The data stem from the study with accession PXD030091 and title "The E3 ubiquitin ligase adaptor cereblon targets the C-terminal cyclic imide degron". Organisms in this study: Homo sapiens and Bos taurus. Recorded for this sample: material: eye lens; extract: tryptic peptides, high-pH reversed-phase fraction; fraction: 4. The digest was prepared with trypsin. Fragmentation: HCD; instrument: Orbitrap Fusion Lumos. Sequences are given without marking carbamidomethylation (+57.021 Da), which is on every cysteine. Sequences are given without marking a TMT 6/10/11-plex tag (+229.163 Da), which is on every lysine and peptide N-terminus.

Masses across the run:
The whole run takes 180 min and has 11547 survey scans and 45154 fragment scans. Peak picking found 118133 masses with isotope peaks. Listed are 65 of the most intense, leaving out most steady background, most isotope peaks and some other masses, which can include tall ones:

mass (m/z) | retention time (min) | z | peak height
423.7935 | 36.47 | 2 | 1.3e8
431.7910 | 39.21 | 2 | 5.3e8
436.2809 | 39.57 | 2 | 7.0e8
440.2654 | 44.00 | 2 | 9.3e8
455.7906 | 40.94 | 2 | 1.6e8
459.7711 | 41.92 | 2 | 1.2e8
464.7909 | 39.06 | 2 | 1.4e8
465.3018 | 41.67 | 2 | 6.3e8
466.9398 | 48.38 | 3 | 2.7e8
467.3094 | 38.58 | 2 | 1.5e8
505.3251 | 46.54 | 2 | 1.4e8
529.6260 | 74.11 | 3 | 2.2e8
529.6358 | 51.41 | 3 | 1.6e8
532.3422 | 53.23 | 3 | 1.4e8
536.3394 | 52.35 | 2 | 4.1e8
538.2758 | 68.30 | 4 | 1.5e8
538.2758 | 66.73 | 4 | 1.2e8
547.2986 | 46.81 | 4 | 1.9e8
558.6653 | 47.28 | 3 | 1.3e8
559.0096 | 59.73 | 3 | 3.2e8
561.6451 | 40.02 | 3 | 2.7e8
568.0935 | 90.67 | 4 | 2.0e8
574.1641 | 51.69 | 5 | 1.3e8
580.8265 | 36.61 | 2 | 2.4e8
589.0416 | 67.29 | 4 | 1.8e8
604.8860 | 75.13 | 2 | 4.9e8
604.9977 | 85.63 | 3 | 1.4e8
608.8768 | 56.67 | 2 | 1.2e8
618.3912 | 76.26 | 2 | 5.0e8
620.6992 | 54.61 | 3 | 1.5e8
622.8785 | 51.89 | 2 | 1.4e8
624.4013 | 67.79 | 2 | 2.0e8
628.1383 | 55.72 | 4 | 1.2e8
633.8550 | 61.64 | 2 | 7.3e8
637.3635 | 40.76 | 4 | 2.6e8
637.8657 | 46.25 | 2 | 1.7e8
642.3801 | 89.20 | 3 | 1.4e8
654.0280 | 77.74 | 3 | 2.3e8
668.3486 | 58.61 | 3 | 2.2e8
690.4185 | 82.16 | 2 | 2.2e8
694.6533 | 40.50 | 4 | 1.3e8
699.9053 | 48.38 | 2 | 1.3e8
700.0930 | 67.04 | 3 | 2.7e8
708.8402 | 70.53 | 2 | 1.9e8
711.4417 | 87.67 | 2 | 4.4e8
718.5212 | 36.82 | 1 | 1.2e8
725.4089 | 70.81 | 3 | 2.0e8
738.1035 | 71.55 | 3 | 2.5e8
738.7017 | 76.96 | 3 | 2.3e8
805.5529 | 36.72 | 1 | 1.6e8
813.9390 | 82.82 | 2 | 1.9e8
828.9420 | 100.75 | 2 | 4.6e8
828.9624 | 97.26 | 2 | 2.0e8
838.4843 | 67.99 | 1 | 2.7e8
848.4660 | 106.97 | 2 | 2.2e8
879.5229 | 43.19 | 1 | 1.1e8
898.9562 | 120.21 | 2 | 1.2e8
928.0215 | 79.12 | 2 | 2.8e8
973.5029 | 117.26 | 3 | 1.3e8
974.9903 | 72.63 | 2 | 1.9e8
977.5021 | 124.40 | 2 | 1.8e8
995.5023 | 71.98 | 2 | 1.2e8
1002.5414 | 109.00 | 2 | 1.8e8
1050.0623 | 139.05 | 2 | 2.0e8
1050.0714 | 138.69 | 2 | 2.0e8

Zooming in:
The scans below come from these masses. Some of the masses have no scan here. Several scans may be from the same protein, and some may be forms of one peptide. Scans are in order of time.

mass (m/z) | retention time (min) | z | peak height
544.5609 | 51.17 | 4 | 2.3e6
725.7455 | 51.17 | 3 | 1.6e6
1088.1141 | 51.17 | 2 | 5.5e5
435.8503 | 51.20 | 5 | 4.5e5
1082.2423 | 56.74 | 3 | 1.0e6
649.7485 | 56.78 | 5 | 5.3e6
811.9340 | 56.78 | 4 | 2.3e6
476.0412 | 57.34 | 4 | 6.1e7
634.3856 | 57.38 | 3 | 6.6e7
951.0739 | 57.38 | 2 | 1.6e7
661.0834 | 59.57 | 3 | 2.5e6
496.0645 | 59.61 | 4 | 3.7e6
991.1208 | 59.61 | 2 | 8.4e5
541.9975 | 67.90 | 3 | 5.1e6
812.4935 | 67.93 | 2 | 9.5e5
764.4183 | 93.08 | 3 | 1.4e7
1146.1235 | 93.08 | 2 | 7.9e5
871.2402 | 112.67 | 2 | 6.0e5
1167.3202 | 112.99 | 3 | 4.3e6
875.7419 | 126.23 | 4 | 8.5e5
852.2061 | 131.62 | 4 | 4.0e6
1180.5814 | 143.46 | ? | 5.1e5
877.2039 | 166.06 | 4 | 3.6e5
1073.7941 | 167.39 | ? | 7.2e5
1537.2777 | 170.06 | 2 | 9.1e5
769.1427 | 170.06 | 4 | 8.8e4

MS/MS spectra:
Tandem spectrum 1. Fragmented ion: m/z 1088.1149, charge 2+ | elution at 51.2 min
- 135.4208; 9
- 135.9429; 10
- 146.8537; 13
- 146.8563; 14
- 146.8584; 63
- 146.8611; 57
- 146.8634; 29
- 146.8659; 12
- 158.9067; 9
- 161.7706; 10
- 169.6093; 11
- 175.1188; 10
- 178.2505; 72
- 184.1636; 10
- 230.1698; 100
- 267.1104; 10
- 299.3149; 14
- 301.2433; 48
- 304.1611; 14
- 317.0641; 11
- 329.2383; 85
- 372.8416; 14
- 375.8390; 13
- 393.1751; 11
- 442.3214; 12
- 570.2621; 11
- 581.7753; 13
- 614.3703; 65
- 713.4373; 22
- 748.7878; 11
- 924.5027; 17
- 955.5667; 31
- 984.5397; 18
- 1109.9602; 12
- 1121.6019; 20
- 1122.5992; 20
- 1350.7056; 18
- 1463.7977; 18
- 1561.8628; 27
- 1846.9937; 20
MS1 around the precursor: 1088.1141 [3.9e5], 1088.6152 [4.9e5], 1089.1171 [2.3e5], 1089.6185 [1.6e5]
Top hit: VLGDVIEVHGKHEER
Match confidence: confident
From: Alpha-crystallin B chain (CRYAB, P02510)
Annotation:
* 230.1698 = intact tag
* 329.2383 = b_1
* 614.3703 = b_4
* 301.2433 = a_1
* 955.5667 = b_7
* 1561.8628 = y_11
* 713.4373 = b_5
* 1846.9937 = y_14
* 1122.5992 = y_7 isotope
* 1121.6019 = y_7
* 984.5397 = y_6
* 304.1611 = y_2
* 442.3214 = b_2
* 570.2621 = y_4
* 175.1188 = y_1

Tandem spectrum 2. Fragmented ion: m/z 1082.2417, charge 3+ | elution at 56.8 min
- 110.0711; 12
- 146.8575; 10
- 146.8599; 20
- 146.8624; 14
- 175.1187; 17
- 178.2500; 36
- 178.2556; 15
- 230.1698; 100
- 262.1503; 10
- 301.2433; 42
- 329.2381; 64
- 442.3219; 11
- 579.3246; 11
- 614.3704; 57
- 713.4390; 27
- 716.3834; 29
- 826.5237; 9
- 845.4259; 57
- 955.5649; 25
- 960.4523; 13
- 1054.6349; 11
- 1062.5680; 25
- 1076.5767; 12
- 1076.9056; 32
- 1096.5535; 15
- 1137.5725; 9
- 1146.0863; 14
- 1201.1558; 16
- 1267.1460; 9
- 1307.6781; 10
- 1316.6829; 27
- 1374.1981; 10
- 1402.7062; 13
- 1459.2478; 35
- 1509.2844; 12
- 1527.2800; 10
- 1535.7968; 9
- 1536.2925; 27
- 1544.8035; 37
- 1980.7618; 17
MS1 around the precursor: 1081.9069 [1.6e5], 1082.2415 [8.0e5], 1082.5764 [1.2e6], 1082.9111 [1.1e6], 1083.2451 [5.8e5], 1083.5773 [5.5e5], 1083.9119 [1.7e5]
Compared with scan 1, the neutral mass is about 1069.49 Da heavier. Shared peaks include that scan's b_1, b_2, b_4, b_5, b_7 and y_1.
Top hit: VLGDVIEVHGKHEERQDEHGFISR
Match confidence: confident
From: Alpha-crystallin B chain (CRYAB, P02510)
Annotation:
* 230.1698 = intact tag
* 329.2381 = b_1
* 845.4259 = y_7
* 614.3704 = b_4
* 301.2433 = a_1
* 1076.9056 = prec-NH3+++ isotope
* 716.3834 = y_6
* 713.4390 = b_5
* 1536.2925 = b_23++ isotope
* 955.5649 = b_7
* 175.1187 = y_1
* 960.4523 = y_8
* 1076.5767 = prec-NH3+++
* 110.0711 = immonium H
* 1054.6349 = b_8
* 442.3219 = b_2
* 579.3246 = y_5
* 262.1503 = y_2
* 1307.6781 = y_20-NH3++
* 1535.7968 = b_23++
* 826.5237 = b_6

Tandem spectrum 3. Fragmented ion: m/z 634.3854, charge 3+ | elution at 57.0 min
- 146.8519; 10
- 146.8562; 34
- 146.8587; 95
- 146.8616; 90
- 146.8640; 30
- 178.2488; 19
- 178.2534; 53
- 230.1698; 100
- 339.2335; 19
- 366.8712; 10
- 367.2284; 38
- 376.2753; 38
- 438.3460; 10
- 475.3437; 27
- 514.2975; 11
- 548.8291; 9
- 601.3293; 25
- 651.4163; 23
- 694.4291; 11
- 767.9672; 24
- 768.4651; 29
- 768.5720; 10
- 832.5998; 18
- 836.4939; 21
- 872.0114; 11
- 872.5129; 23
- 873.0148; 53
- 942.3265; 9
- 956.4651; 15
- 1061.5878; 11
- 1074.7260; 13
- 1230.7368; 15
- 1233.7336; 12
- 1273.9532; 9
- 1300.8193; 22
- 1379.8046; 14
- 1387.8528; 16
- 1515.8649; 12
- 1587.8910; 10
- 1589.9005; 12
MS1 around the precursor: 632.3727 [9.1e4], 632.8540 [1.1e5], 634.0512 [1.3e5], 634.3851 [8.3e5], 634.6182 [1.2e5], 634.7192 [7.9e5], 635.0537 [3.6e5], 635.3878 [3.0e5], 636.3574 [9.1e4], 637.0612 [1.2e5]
Top hit: HFSPEELKVK
Match confidence: confident
From: Alpha-crystallin B chain (CRYAB, P02510)
Annotation:
* 230.1698 = intact tag
* 367.2284 = b_1
* 376.2753 = y_1
* 768.4651 = y_9++ isotope
* 475.3437 = y_2
* 601.3293 = b_3
* 767.9672 = y_9++
* 1300.8193 = y_7
* 339.2335 = a_1
* 832.5998 = y_3
* 1387.8528 = y_8
* 956.4651 = b_6
* 1074.7260 = y_5
* 514.2975 = b_2
* 694.4291 = y_8++

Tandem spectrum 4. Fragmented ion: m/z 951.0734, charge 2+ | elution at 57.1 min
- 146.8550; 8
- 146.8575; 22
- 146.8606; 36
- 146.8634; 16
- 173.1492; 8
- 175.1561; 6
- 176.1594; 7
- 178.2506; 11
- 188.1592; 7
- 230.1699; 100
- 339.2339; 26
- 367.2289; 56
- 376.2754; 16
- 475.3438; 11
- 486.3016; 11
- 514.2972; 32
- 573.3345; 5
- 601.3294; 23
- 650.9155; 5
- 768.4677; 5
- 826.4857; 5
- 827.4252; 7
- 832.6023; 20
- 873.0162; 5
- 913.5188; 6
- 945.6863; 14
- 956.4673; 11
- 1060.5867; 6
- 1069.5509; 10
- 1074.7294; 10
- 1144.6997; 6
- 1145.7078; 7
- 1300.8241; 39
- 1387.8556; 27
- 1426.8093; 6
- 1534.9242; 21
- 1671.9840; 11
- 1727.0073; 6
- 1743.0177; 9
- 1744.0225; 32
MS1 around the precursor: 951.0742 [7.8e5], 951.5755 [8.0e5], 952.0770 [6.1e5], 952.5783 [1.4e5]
The same neutral mass as scan 3, at another charge and at about the same time. Shared peaks include scan 3's b_3, b_6, y_1, y_2, y_3, y_5, y_7 and y_8.
Top hit: HFSPEELKVK
Match confidence: confident
From: Alpha-crystallin B chain (CRYAB, P02510)
Annotation:
* 230.1699 = intact tag
* 367.2289 = b_1
* 1300.8241 = y_7
* 514.2972 = b_2
* 1387.8556 = y_8
* 339.2339 = a_1
* 601.3294 = b_3
* 1534.9242 = y_9
* 832.6023 = y_3
* 376.2754 = y_1
* 945.6863 = y_4
* 956.4673 = b_6
* 486.3016 = a_2
* 475.3438 = y_2
* 1074.7294 = y_5
* 1069.5509 = b_7
* 827.4252 = b_5
* 1426.8093 = b_8
* 573.3345 = a_3
* 826.4857 = int PEELK
* 650.9155 = y_7++

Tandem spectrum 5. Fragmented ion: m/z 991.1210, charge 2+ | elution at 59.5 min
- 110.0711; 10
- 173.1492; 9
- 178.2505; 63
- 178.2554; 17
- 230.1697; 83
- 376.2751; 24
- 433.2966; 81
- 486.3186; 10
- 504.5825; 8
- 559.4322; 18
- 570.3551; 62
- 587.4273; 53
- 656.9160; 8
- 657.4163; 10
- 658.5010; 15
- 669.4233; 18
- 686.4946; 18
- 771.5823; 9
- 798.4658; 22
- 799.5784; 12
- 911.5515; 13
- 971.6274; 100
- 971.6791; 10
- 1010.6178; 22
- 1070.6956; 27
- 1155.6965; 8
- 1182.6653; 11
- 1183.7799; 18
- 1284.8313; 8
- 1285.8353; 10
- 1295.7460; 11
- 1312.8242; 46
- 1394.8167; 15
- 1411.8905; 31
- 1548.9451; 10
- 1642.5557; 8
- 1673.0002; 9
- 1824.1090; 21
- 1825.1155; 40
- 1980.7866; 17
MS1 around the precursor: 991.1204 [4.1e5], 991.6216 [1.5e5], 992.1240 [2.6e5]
Top hit: KVLGDVIEVHGK
Match confidence: confident
From: Alpha-crystallin B chain (CRYAB, P02510)
Annotation:
* 971.6274 = b_5
* 230.1697 = intact tag
* 433.2966 = y_2
* 570.3551 = y_3
* 587.4273 = b_1
* 1312.8242 = b_8
* 1411.8905 = b_9
* 1070.6956 = b_6
* 376.2751 = y_1
* 1010.6178 = y_7
* 798.4658 = y_5
* 686.4946 = b_2
* 669.4233 = y_4
* 1183.7799 = b_7
* 559.4322 = a_1
* 1394.8167 = y_11
* 658.5010 = a_2
* 911.5515 = y_6
* 799.5784 = b_3
* 1182.6653 = y_9
* 1295.7460 = y_10
* 657.4163 = b_8++ isotope
* 110.0711 = immonium H
* 1285.8353 = a_8 isotope
* 1548.9451 = b_10
* 771.5823 = a_3
* 1284.8313 = a_8
* 656.9160 = b_8++

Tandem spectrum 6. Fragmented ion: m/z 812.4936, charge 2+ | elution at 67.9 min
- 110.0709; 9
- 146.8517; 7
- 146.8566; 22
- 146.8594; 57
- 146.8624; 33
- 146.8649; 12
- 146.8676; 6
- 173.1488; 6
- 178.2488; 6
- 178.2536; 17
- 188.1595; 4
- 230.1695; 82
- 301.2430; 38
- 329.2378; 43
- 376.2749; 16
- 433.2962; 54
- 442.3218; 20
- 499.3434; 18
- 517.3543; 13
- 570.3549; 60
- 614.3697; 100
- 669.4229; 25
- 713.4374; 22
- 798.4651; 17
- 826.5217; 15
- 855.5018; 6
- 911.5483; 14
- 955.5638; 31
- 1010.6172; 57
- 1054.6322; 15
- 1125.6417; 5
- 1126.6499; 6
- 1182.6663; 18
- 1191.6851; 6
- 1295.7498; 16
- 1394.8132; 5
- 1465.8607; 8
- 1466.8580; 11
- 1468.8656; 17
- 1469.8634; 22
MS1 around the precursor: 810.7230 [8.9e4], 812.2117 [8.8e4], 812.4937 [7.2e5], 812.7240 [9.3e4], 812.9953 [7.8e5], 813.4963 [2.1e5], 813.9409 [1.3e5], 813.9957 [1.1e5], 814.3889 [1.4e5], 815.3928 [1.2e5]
Compared with scan 5, the neutral mass is about 357.25 Da lighter. Shared peaks include scan 5's y_2, y_3, y_4, y_5, y_6, y_7, y_9 and y_10. Moved by the same mass: that scan's b_2 to 329.2378 (b_1 here), b_3 to 442.3218 (b_2 here), b_5 to 614.3697 (b_4 here), b_6 to 713.4374 (b_5 here), b_7 to 826.5217 (b_6 here).
Top hit: VLGDVIEVHGK
Match confidence: confident
From: Alpha-crystallin B chain (CRYAB, P02510)
Annotation:
* 614.3697 = b_4
* 230.1695 = intact tag
* 570.3549 = y_3
* 1010.6172 = y_7
* 433.2962 = y_2
* 329.2378 = b_1
* 301.2430 = a_1
* 955.5638 = b_7
* 669.4229 = y_4
* 713.4374 = b_5
* 442.3218 = b_2
* 1182.6663 = y_9
* 499.3434 = b_3
* 798.4651 = y_5
* 1295.7498 = y_10
* 376.2749 = y_1
* 1054.6322 = b_8
* 826.5217 = b_6
* 911.5483 = y_6
* 110.0709 = immonium H
* 1126.6499 = y_8 isotope
* 1191.6851 = b_9
* 1125.6417 = y_8

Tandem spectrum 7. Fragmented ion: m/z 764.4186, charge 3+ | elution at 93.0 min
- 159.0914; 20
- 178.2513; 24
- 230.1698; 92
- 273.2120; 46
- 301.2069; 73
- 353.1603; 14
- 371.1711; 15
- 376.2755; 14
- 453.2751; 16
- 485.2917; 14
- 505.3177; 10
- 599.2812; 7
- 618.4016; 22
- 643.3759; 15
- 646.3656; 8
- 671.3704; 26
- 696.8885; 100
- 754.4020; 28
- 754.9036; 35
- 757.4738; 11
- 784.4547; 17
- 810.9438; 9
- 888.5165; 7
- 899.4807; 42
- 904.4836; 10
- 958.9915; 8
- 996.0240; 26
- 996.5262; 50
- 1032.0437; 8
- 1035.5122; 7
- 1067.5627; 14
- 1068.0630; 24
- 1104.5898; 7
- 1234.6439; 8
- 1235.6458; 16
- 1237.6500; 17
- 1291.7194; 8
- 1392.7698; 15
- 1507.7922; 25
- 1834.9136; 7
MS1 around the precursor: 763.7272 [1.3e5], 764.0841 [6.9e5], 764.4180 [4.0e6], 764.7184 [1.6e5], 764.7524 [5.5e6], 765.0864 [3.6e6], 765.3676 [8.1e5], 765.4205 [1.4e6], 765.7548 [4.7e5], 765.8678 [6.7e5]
Top hit: APSWIDTGLSEMRLEK
Match confidence: confident
From: Alpha-crystallin B chain (CRYAB, P02510)
Annotation:
* 696.8885 = y_10++
* 230.1698 = intact tag
* 301.2069 = b_1
* 996.5262 = y_15++ isotope
* 273.2120 = a_1
* 899.4807 = b_6
* 754.9036 = y_11++ isotope
* 754.4020 = y_11++
* 671.3704 = b_4
* 996.0240 = y_15++
* 1507.7922 = y_11
* 618.4016 = y_3
* 159.0914 = immonium W
* 784.4547 = b_5
* 453.2751 = y_5++
* 371.1711 = int PSW
* 643.3759 = a_4
* 1392.7698 = y_10
* 485.2917 = b_3
* 376.2755 = y_1
* 353.1603 = int PSW-H2O
* 757.4738 = y_4-NH3
* 505.3177 = y_2
* 810.9438 = y_12++
* 1291.7194 = y_9
* 646.3656 = y_9++
* 599.2812 = int PSWID
* 1104.5898 = y_7-NH3
* 888.5165 = y_5-NH3

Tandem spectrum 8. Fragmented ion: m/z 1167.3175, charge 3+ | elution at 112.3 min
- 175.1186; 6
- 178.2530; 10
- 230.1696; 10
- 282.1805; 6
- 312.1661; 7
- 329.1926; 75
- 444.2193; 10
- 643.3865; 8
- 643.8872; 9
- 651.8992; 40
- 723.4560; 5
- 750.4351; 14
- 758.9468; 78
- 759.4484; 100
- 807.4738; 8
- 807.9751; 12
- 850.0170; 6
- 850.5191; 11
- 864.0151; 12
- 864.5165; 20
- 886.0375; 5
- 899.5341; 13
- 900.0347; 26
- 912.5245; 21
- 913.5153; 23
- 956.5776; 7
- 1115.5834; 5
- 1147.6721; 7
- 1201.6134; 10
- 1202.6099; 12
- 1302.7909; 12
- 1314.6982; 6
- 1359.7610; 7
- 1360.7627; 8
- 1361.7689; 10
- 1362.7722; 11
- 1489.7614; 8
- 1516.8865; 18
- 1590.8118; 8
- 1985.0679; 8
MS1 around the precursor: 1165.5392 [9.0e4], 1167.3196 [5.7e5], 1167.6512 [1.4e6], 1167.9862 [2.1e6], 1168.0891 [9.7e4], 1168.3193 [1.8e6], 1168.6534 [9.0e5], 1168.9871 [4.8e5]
Top hit: KYRIPADVDPLAITSSLSSDGVLTVNGPR
Match confidence: probable
From: Alpha-crystallin B chain (CRYAB, P02510)
Annotation:
* 759.4484 = b_9++ isotope
* 758.9468 = b_9++
* 329.1926 = y_3
* 651.8992 = b_7++
* 900.0347 = b_12++ isotope
* 913.5153 = y_9 isotope
* 912.5245 = y_9
* 864.5165 = b_11++ isotope
* 1516.8865 = b_9
* 750.4351 = b_9-NH3++
* 899.5341 = b_12++
* 1302.7909 = b_7
* 807.9751 = b_10++ isotope
* 1202.6099 = y_12 isotope
* 864.0151 = b_11++
* 1201.6134 = y_12
* 230.1696 = intact tag
* 643.8872 = b_7-NH3++ isotope
* 807.4738 = b_10++
* 643.3865 = b_7-NH3++
* 312.1661 = y_3-NH3
* 175.1186 = y_1
* 282.1805 = int IPA
* 1314.6982 = y_13

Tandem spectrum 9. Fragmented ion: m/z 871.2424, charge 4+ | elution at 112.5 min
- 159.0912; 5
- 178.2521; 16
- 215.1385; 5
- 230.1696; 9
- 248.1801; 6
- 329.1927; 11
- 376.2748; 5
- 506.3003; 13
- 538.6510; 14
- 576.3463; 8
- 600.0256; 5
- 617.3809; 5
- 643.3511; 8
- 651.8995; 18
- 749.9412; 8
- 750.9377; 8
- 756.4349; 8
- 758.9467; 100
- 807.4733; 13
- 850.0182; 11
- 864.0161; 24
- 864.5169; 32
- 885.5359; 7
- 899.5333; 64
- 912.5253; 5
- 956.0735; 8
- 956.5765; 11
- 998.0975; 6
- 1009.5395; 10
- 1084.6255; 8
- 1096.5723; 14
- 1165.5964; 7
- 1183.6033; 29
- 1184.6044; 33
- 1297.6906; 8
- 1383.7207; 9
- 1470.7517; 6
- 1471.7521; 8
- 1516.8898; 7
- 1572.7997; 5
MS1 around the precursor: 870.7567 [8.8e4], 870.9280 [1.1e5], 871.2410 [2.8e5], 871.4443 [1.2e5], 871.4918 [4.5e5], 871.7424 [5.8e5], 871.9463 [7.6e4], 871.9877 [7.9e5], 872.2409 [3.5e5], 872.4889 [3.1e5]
Top hit: KYRIPADVDPLAITSSLSSD[Dehydrated]GVLTVNGPR
Match confidence: unlikely
From: Alpha-crystallin B chain (CRYAB, P02510), if the peptide is right
Annotation:
* 758.9467 = b_9++
* 899.5333 = b_12++
* 1184.6044 = y_12 isotope
* 864.5169 = b_11++ isotope
* 1183.6033 = y_12
* 864.0161 = b_11++
* 651.8995 = b_7++
* 1096.5723 = y_11
* 538.6510 = b_10+++
* 506.3003 = b_9+++
* 807.4733 = b_10++
* 329.1927 = y_3
* 956.5765 = b_13++ isotope
* 1009.5395 = y_10
* 1383.7207 = y_14
* 230.1696 = intact tag
* 956.0735 = b_13++
* 576.3463 = b_11+++
* 1084.6255 = b_16-H2O++
* 756.4349 = y_7
* 643.3511 = y_6
* 1471.7521 = y_15 isotope
* 749.9412 = b_9-H2O++
* 1165.5964 = y_12-H2O
* 1516.8898 = b_9
* 1470.7517 = y_15
* 600.0256 = b_12+++
* 912.5253 = y_9
* 215.1385 = int IT

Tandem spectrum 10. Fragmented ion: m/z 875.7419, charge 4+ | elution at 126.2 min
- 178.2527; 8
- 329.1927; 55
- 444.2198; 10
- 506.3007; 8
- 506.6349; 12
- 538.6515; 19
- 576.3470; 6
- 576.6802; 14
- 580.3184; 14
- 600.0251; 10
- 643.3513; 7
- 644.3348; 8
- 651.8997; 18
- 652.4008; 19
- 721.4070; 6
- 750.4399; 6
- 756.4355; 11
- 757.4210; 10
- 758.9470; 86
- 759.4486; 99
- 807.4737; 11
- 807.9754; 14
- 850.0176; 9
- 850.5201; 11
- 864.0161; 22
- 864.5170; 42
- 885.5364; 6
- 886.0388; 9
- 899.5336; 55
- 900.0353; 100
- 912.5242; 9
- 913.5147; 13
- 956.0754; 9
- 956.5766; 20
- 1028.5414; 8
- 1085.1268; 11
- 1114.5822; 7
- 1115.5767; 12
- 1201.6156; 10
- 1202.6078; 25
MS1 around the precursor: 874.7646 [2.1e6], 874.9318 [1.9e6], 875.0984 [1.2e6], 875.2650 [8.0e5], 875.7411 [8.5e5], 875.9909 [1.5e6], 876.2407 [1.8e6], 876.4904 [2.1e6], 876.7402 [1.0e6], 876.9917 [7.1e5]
Same neutral mass as scan 8, in a different charge state, but 14 min later. The peaks in common include scan 8's b_7++, b_9++, b_10++, b_11++, b_12++, y_3, y_9 and y_12.
Top hit: KYRIPADVDPLAITSSLSSDGVLTVNGPR
Match confidence: probable
From: Alpha-crystallin B chain (CRYAB, P02510)
Annotation:
* 900.0353 = b_12++ isotope
* 759.4486 = b_9++ isotope
* 758.9470 = b_9++
* 899.5336 = b_12++
* 329.1927 = y_3
* 864.5170 = b_11++ isotope
* 864.0161 = b_11++
* 956.5766 = b_13++ isotope
* 538.6515 = b_10+++
* 652.4008 = b_7++ isotope
* 651.8997 = b_7++
* 807.9754 = b_10++ isotope
* 506.6349 = b_9+++ isotope
* 1085.1268 = b_16-NH3++
* 756.4355 = y_7
* 807.4737 = b_10++
* 1201.6156 = y_12
* 600.0251 = b_12+++
* 912.5242 = y_9
* 956.0754 = b_13++
* 506.3007 = b_9+++
* 643.3513 = y_6
* 1114.5822 = y_11
* 750.4399 = b_9-NH3++
* 576.3470 = b_11+++

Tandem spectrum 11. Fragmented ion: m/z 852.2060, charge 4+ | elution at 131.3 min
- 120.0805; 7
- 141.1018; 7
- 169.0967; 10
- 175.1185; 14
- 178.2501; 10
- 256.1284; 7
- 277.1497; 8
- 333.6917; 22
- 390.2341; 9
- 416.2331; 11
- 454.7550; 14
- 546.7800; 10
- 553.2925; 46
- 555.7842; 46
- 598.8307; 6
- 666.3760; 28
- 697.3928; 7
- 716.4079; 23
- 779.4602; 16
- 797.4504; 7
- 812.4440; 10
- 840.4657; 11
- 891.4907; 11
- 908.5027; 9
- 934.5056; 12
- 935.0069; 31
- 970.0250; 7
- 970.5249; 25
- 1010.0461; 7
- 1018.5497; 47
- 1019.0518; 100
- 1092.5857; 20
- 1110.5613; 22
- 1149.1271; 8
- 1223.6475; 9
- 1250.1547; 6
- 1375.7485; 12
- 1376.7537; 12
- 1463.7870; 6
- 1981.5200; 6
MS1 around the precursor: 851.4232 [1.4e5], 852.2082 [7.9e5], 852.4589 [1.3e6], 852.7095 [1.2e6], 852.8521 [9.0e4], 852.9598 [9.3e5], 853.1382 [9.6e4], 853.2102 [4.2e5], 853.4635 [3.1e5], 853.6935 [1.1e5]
Top hit: GEHLLESDLFPASTSLSPFYLRPPSFLR
Match confidence: probable
From: Alpha-crystallin B chain (CRYAB, P02510)
Annotation:
* 1019.0518 = y_18++ isotope
* 1018.5497 = y_18++
* 553.2925 = b_3
* 555.7842 = b_8++
* 666.3760 = b_4
* 716.4079 = y_6
* 333.6917 = b_4++
* 1110.5613 = b_8
* 779.4602 = b_5
* 175.1185 = y_1
* 454.7550 = b_6++
* 934.5056 = y_16++
* 1376.7537 = y_11-NH3 isotope
* 1375.7485 = y_11-NH3
* 416.2331 = b_2
* 840.4657 = y_14++
* 169.0967 = int PA
* 546.7800 = b_8-H2O++
* 390.2341 = b_5++
* 1223.6475 = b_9
* 908.5027 = b_6
* 277.1497 = b_3++
* 120.0805 = immonium F
* 141.1018 = int PA-CO
* 970.0250 = y_17++
* 1010.0461 = y_18-NH3++
* 256.1284 = int PAS

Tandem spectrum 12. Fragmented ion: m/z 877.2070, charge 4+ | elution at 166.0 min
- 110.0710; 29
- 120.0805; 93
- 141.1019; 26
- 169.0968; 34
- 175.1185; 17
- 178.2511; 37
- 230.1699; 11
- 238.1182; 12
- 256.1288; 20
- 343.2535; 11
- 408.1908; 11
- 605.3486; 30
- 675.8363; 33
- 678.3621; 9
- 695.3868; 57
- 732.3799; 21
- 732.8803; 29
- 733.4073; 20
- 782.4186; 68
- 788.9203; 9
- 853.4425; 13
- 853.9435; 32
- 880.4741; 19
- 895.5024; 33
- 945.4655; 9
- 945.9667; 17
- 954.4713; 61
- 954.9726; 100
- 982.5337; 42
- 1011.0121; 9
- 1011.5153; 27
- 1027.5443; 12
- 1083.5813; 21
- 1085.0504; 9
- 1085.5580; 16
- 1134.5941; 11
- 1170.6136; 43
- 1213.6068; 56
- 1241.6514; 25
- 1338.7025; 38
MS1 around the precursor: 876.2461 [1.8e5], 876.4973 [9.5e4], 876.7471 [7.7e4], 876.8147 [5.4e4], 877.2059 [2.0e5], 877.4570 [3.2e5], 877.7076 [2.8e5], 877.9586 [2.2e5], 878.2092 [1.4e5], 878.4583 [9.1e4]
Top hit: LFDQFFGEHLLESDLFPASTSLSPFYLR
Match confidence: probable
From: Alpha-crystallin B chain (CRYAB, P02510)
Annotation:
* 954.9726 = b_14++ isotope
* 120.0805 = immonium F
* 782.4186 = y_6
* 954.4713 = b_14++
* 695.3868 = y_5
* 1213.6068 = b_8
* 1170.6136 = y_10
* 982.5337 = y_8
* 1338.7025 = y_12
* 169.0968 = int PA
* 675.8363 = b_9++
* 895.5024 = y_7
* 605.3486 = b_3
* 732.8803 = b_10++ isotope
* 110.0710 = immonium H
* 141.1019 = int PA-CO
* 1241.6514 = y_11
* 1083.5813 = y_9
* 732.3799 = b_10++
* 256.1288 = int PAS
* 733.4073 = b_4
* 880.4741 = b_5
* 175.1185 = y_1
* 945.9667 = b_14-NH3++
* 853.4425 = b_12++
* 1027.5443 = b_6
* 238.1182 = int PAS-H2O
* 408.1908 = int PFY
* 230.1699 = intact tag
* 343.2535 = b_1
* 678.3621 = y_5-NH3
* 945.4655 = b_14-H2O++
* 788.9203 = b_11++
* 1011.0121 = b_15++

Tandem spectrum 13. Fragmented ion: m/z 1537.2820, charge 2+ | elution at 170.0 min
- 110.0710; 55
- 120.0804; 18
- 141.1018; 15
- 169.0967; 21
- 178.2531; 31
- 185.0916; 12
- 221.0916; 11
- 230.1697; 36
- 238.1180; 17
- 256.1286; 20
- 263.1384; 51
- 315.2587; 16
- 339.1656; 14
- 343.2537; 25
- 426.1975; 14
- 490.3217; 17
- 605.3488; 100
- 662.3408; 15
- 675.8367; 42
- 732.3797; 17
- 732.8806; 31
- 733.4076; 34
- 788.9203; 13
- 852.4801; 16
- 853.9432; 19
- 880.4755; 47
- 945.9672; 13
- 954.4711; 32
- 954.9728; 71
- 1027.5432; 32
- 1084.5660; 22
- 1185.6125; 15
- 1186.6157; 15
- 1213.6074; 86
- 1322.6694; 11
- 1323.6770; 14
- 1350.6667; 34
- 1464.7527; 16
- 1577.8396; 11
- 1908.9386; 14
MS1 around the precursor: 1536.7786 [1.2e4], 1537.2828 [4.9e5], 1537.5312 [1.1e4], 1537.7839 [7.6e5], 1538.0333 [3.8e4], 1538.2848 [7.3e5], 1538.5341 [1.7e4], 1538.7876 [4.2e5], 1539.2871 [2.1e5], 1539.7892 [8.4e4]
Relative to scan 12, this peptide measures about 432.25 Da lighter. Shared peaks include that scan's b_1, b_3, b_4, b_5, b_6, b_8 and b_14++. Shifted by that mass: scan 12's y_5 to 263.1384 (y_2 here).
Top hit: LFDQFFGEHLLESDLFPASTSLSPF
Match confidence: probable
From: Alpha-crystallin B chain (CRYAB, P02510)
Annotation:
* 605.3488 = b_3
* 1213.6074 = b_8
* 954.9728 = b_14++ isotope
* 110.0710 = immonium H
* 263.1384 = y_2
* 880.4755 = b_5
* 230.1697 = intact tag
* 733.4076 = b_4
* 1350.6667 = b_9
* 954.4711 = b_14++
* 1027.5432 = b_6
* 343.2537 = b_1
* 1084.5660 = b_7
* 169.0967 = int PA
* 256.1286 = int PAS
* 120.0804 = immonium F
* 490.3217 = b_2
* 238.1180 = int PAS-H2O
* 852.4801 = a_5
* 315.2587 = a_1
* 1186.6157 = a_8 isotope
* 1185.6125 = a_8
* 141.1018 = int PA-CO
* 1323.6770 = a_9 isotope
* 185.0916 = int SP
* 1322.6694 = a_9

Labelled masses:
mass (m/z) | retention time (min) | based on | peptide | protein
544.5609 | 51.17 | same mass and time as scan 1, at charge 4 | VLGDVIEVHGKHEER | CRYAB
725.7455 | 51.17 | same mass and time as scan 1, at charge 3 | VLGDVIEVHGKHEER | CRYAB
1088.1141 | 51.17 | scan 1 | VLGDVIEVHGKHEER | CRYAB
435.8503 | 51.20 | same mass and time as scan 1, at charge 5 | VLGDVIEVHGKHEER | CRYAB
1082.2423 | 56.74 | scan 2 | VLGDVIEVHGKHEERQDEHGFISR | CRYAB
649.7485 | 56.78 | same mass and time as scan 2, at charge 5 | VLGDVIEVHGKHEERQDEHGFISR | CRYAB
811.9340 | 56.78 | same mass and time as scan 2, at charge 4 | VLGDVIEVHGKHEERQDEHGFISR | CRYAB
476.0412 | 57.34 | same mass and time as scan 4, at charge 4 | HFSPEELKVK | CRYAB
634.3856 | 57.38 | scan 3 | HFSPEELKVK | CRYAB
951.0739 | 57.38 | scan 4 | HFSPEELKVK | CRYAB
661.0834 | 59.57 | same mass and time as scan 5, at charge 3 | KVLGDVIEVHGK | CRYAB
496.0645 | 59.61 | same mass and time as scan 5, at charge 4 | KVLGDVIEVHGK | CRYAB
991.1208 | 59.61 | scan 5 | KVLGDVIEVHGK | CRYAB
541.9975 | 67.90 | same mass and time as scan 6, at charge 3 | VLGDVIEVHGK | CRYAB
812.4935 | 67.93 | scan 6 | VLGDVIEVHGK | CRYAB
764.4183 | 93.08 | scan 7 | APSWIDTGLSEMRLEK | CRYAB
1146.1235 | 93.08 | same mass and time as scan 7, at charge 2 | APSWIDTGLSEMRLEK | CRYAB
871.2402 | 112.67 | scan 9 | KYRIPADVDPLAITSSLSSD[Dehydrated]GVLTVNGPR (only a guess) | CRYAB, if the peptide is right
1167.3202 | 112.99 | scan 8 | KYRIPADVDPLAITSSLSSDGVLTVNGPR | CRYAB
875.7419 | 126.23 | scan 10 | KYRIPADVDPLAITSSLSSDGVLTVNGPR | CRYAB
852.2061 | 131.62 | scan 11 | GEHLLESDLFPASTSLSPFYLRPPSFLR | CRYAB
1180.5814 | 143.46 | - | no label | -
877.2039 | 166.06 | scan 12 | LFDQFFGEHLLESDLFPASTSLSPFYLR | CRYAB
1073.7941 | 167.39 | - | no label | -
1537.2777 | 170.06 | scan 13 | LFDQFFGEHLLESDLFPASTSLSPF | CRYAB
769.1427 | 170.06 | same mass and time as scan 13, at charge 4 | LFDQFFGEHLLESDLFPASTSLSPF | CRYAB

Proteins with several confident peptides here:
- Scans 1, 2, 3, 4, 5, 6, 7, 8, 10, 11, 12 and 13: 10 peptides of Alpha-crystallin B chain (CRYAB, P02510). These scans cover residues 23-72, 83-116 and 121-149 of its 175 residues. Scan 9 may belong here too.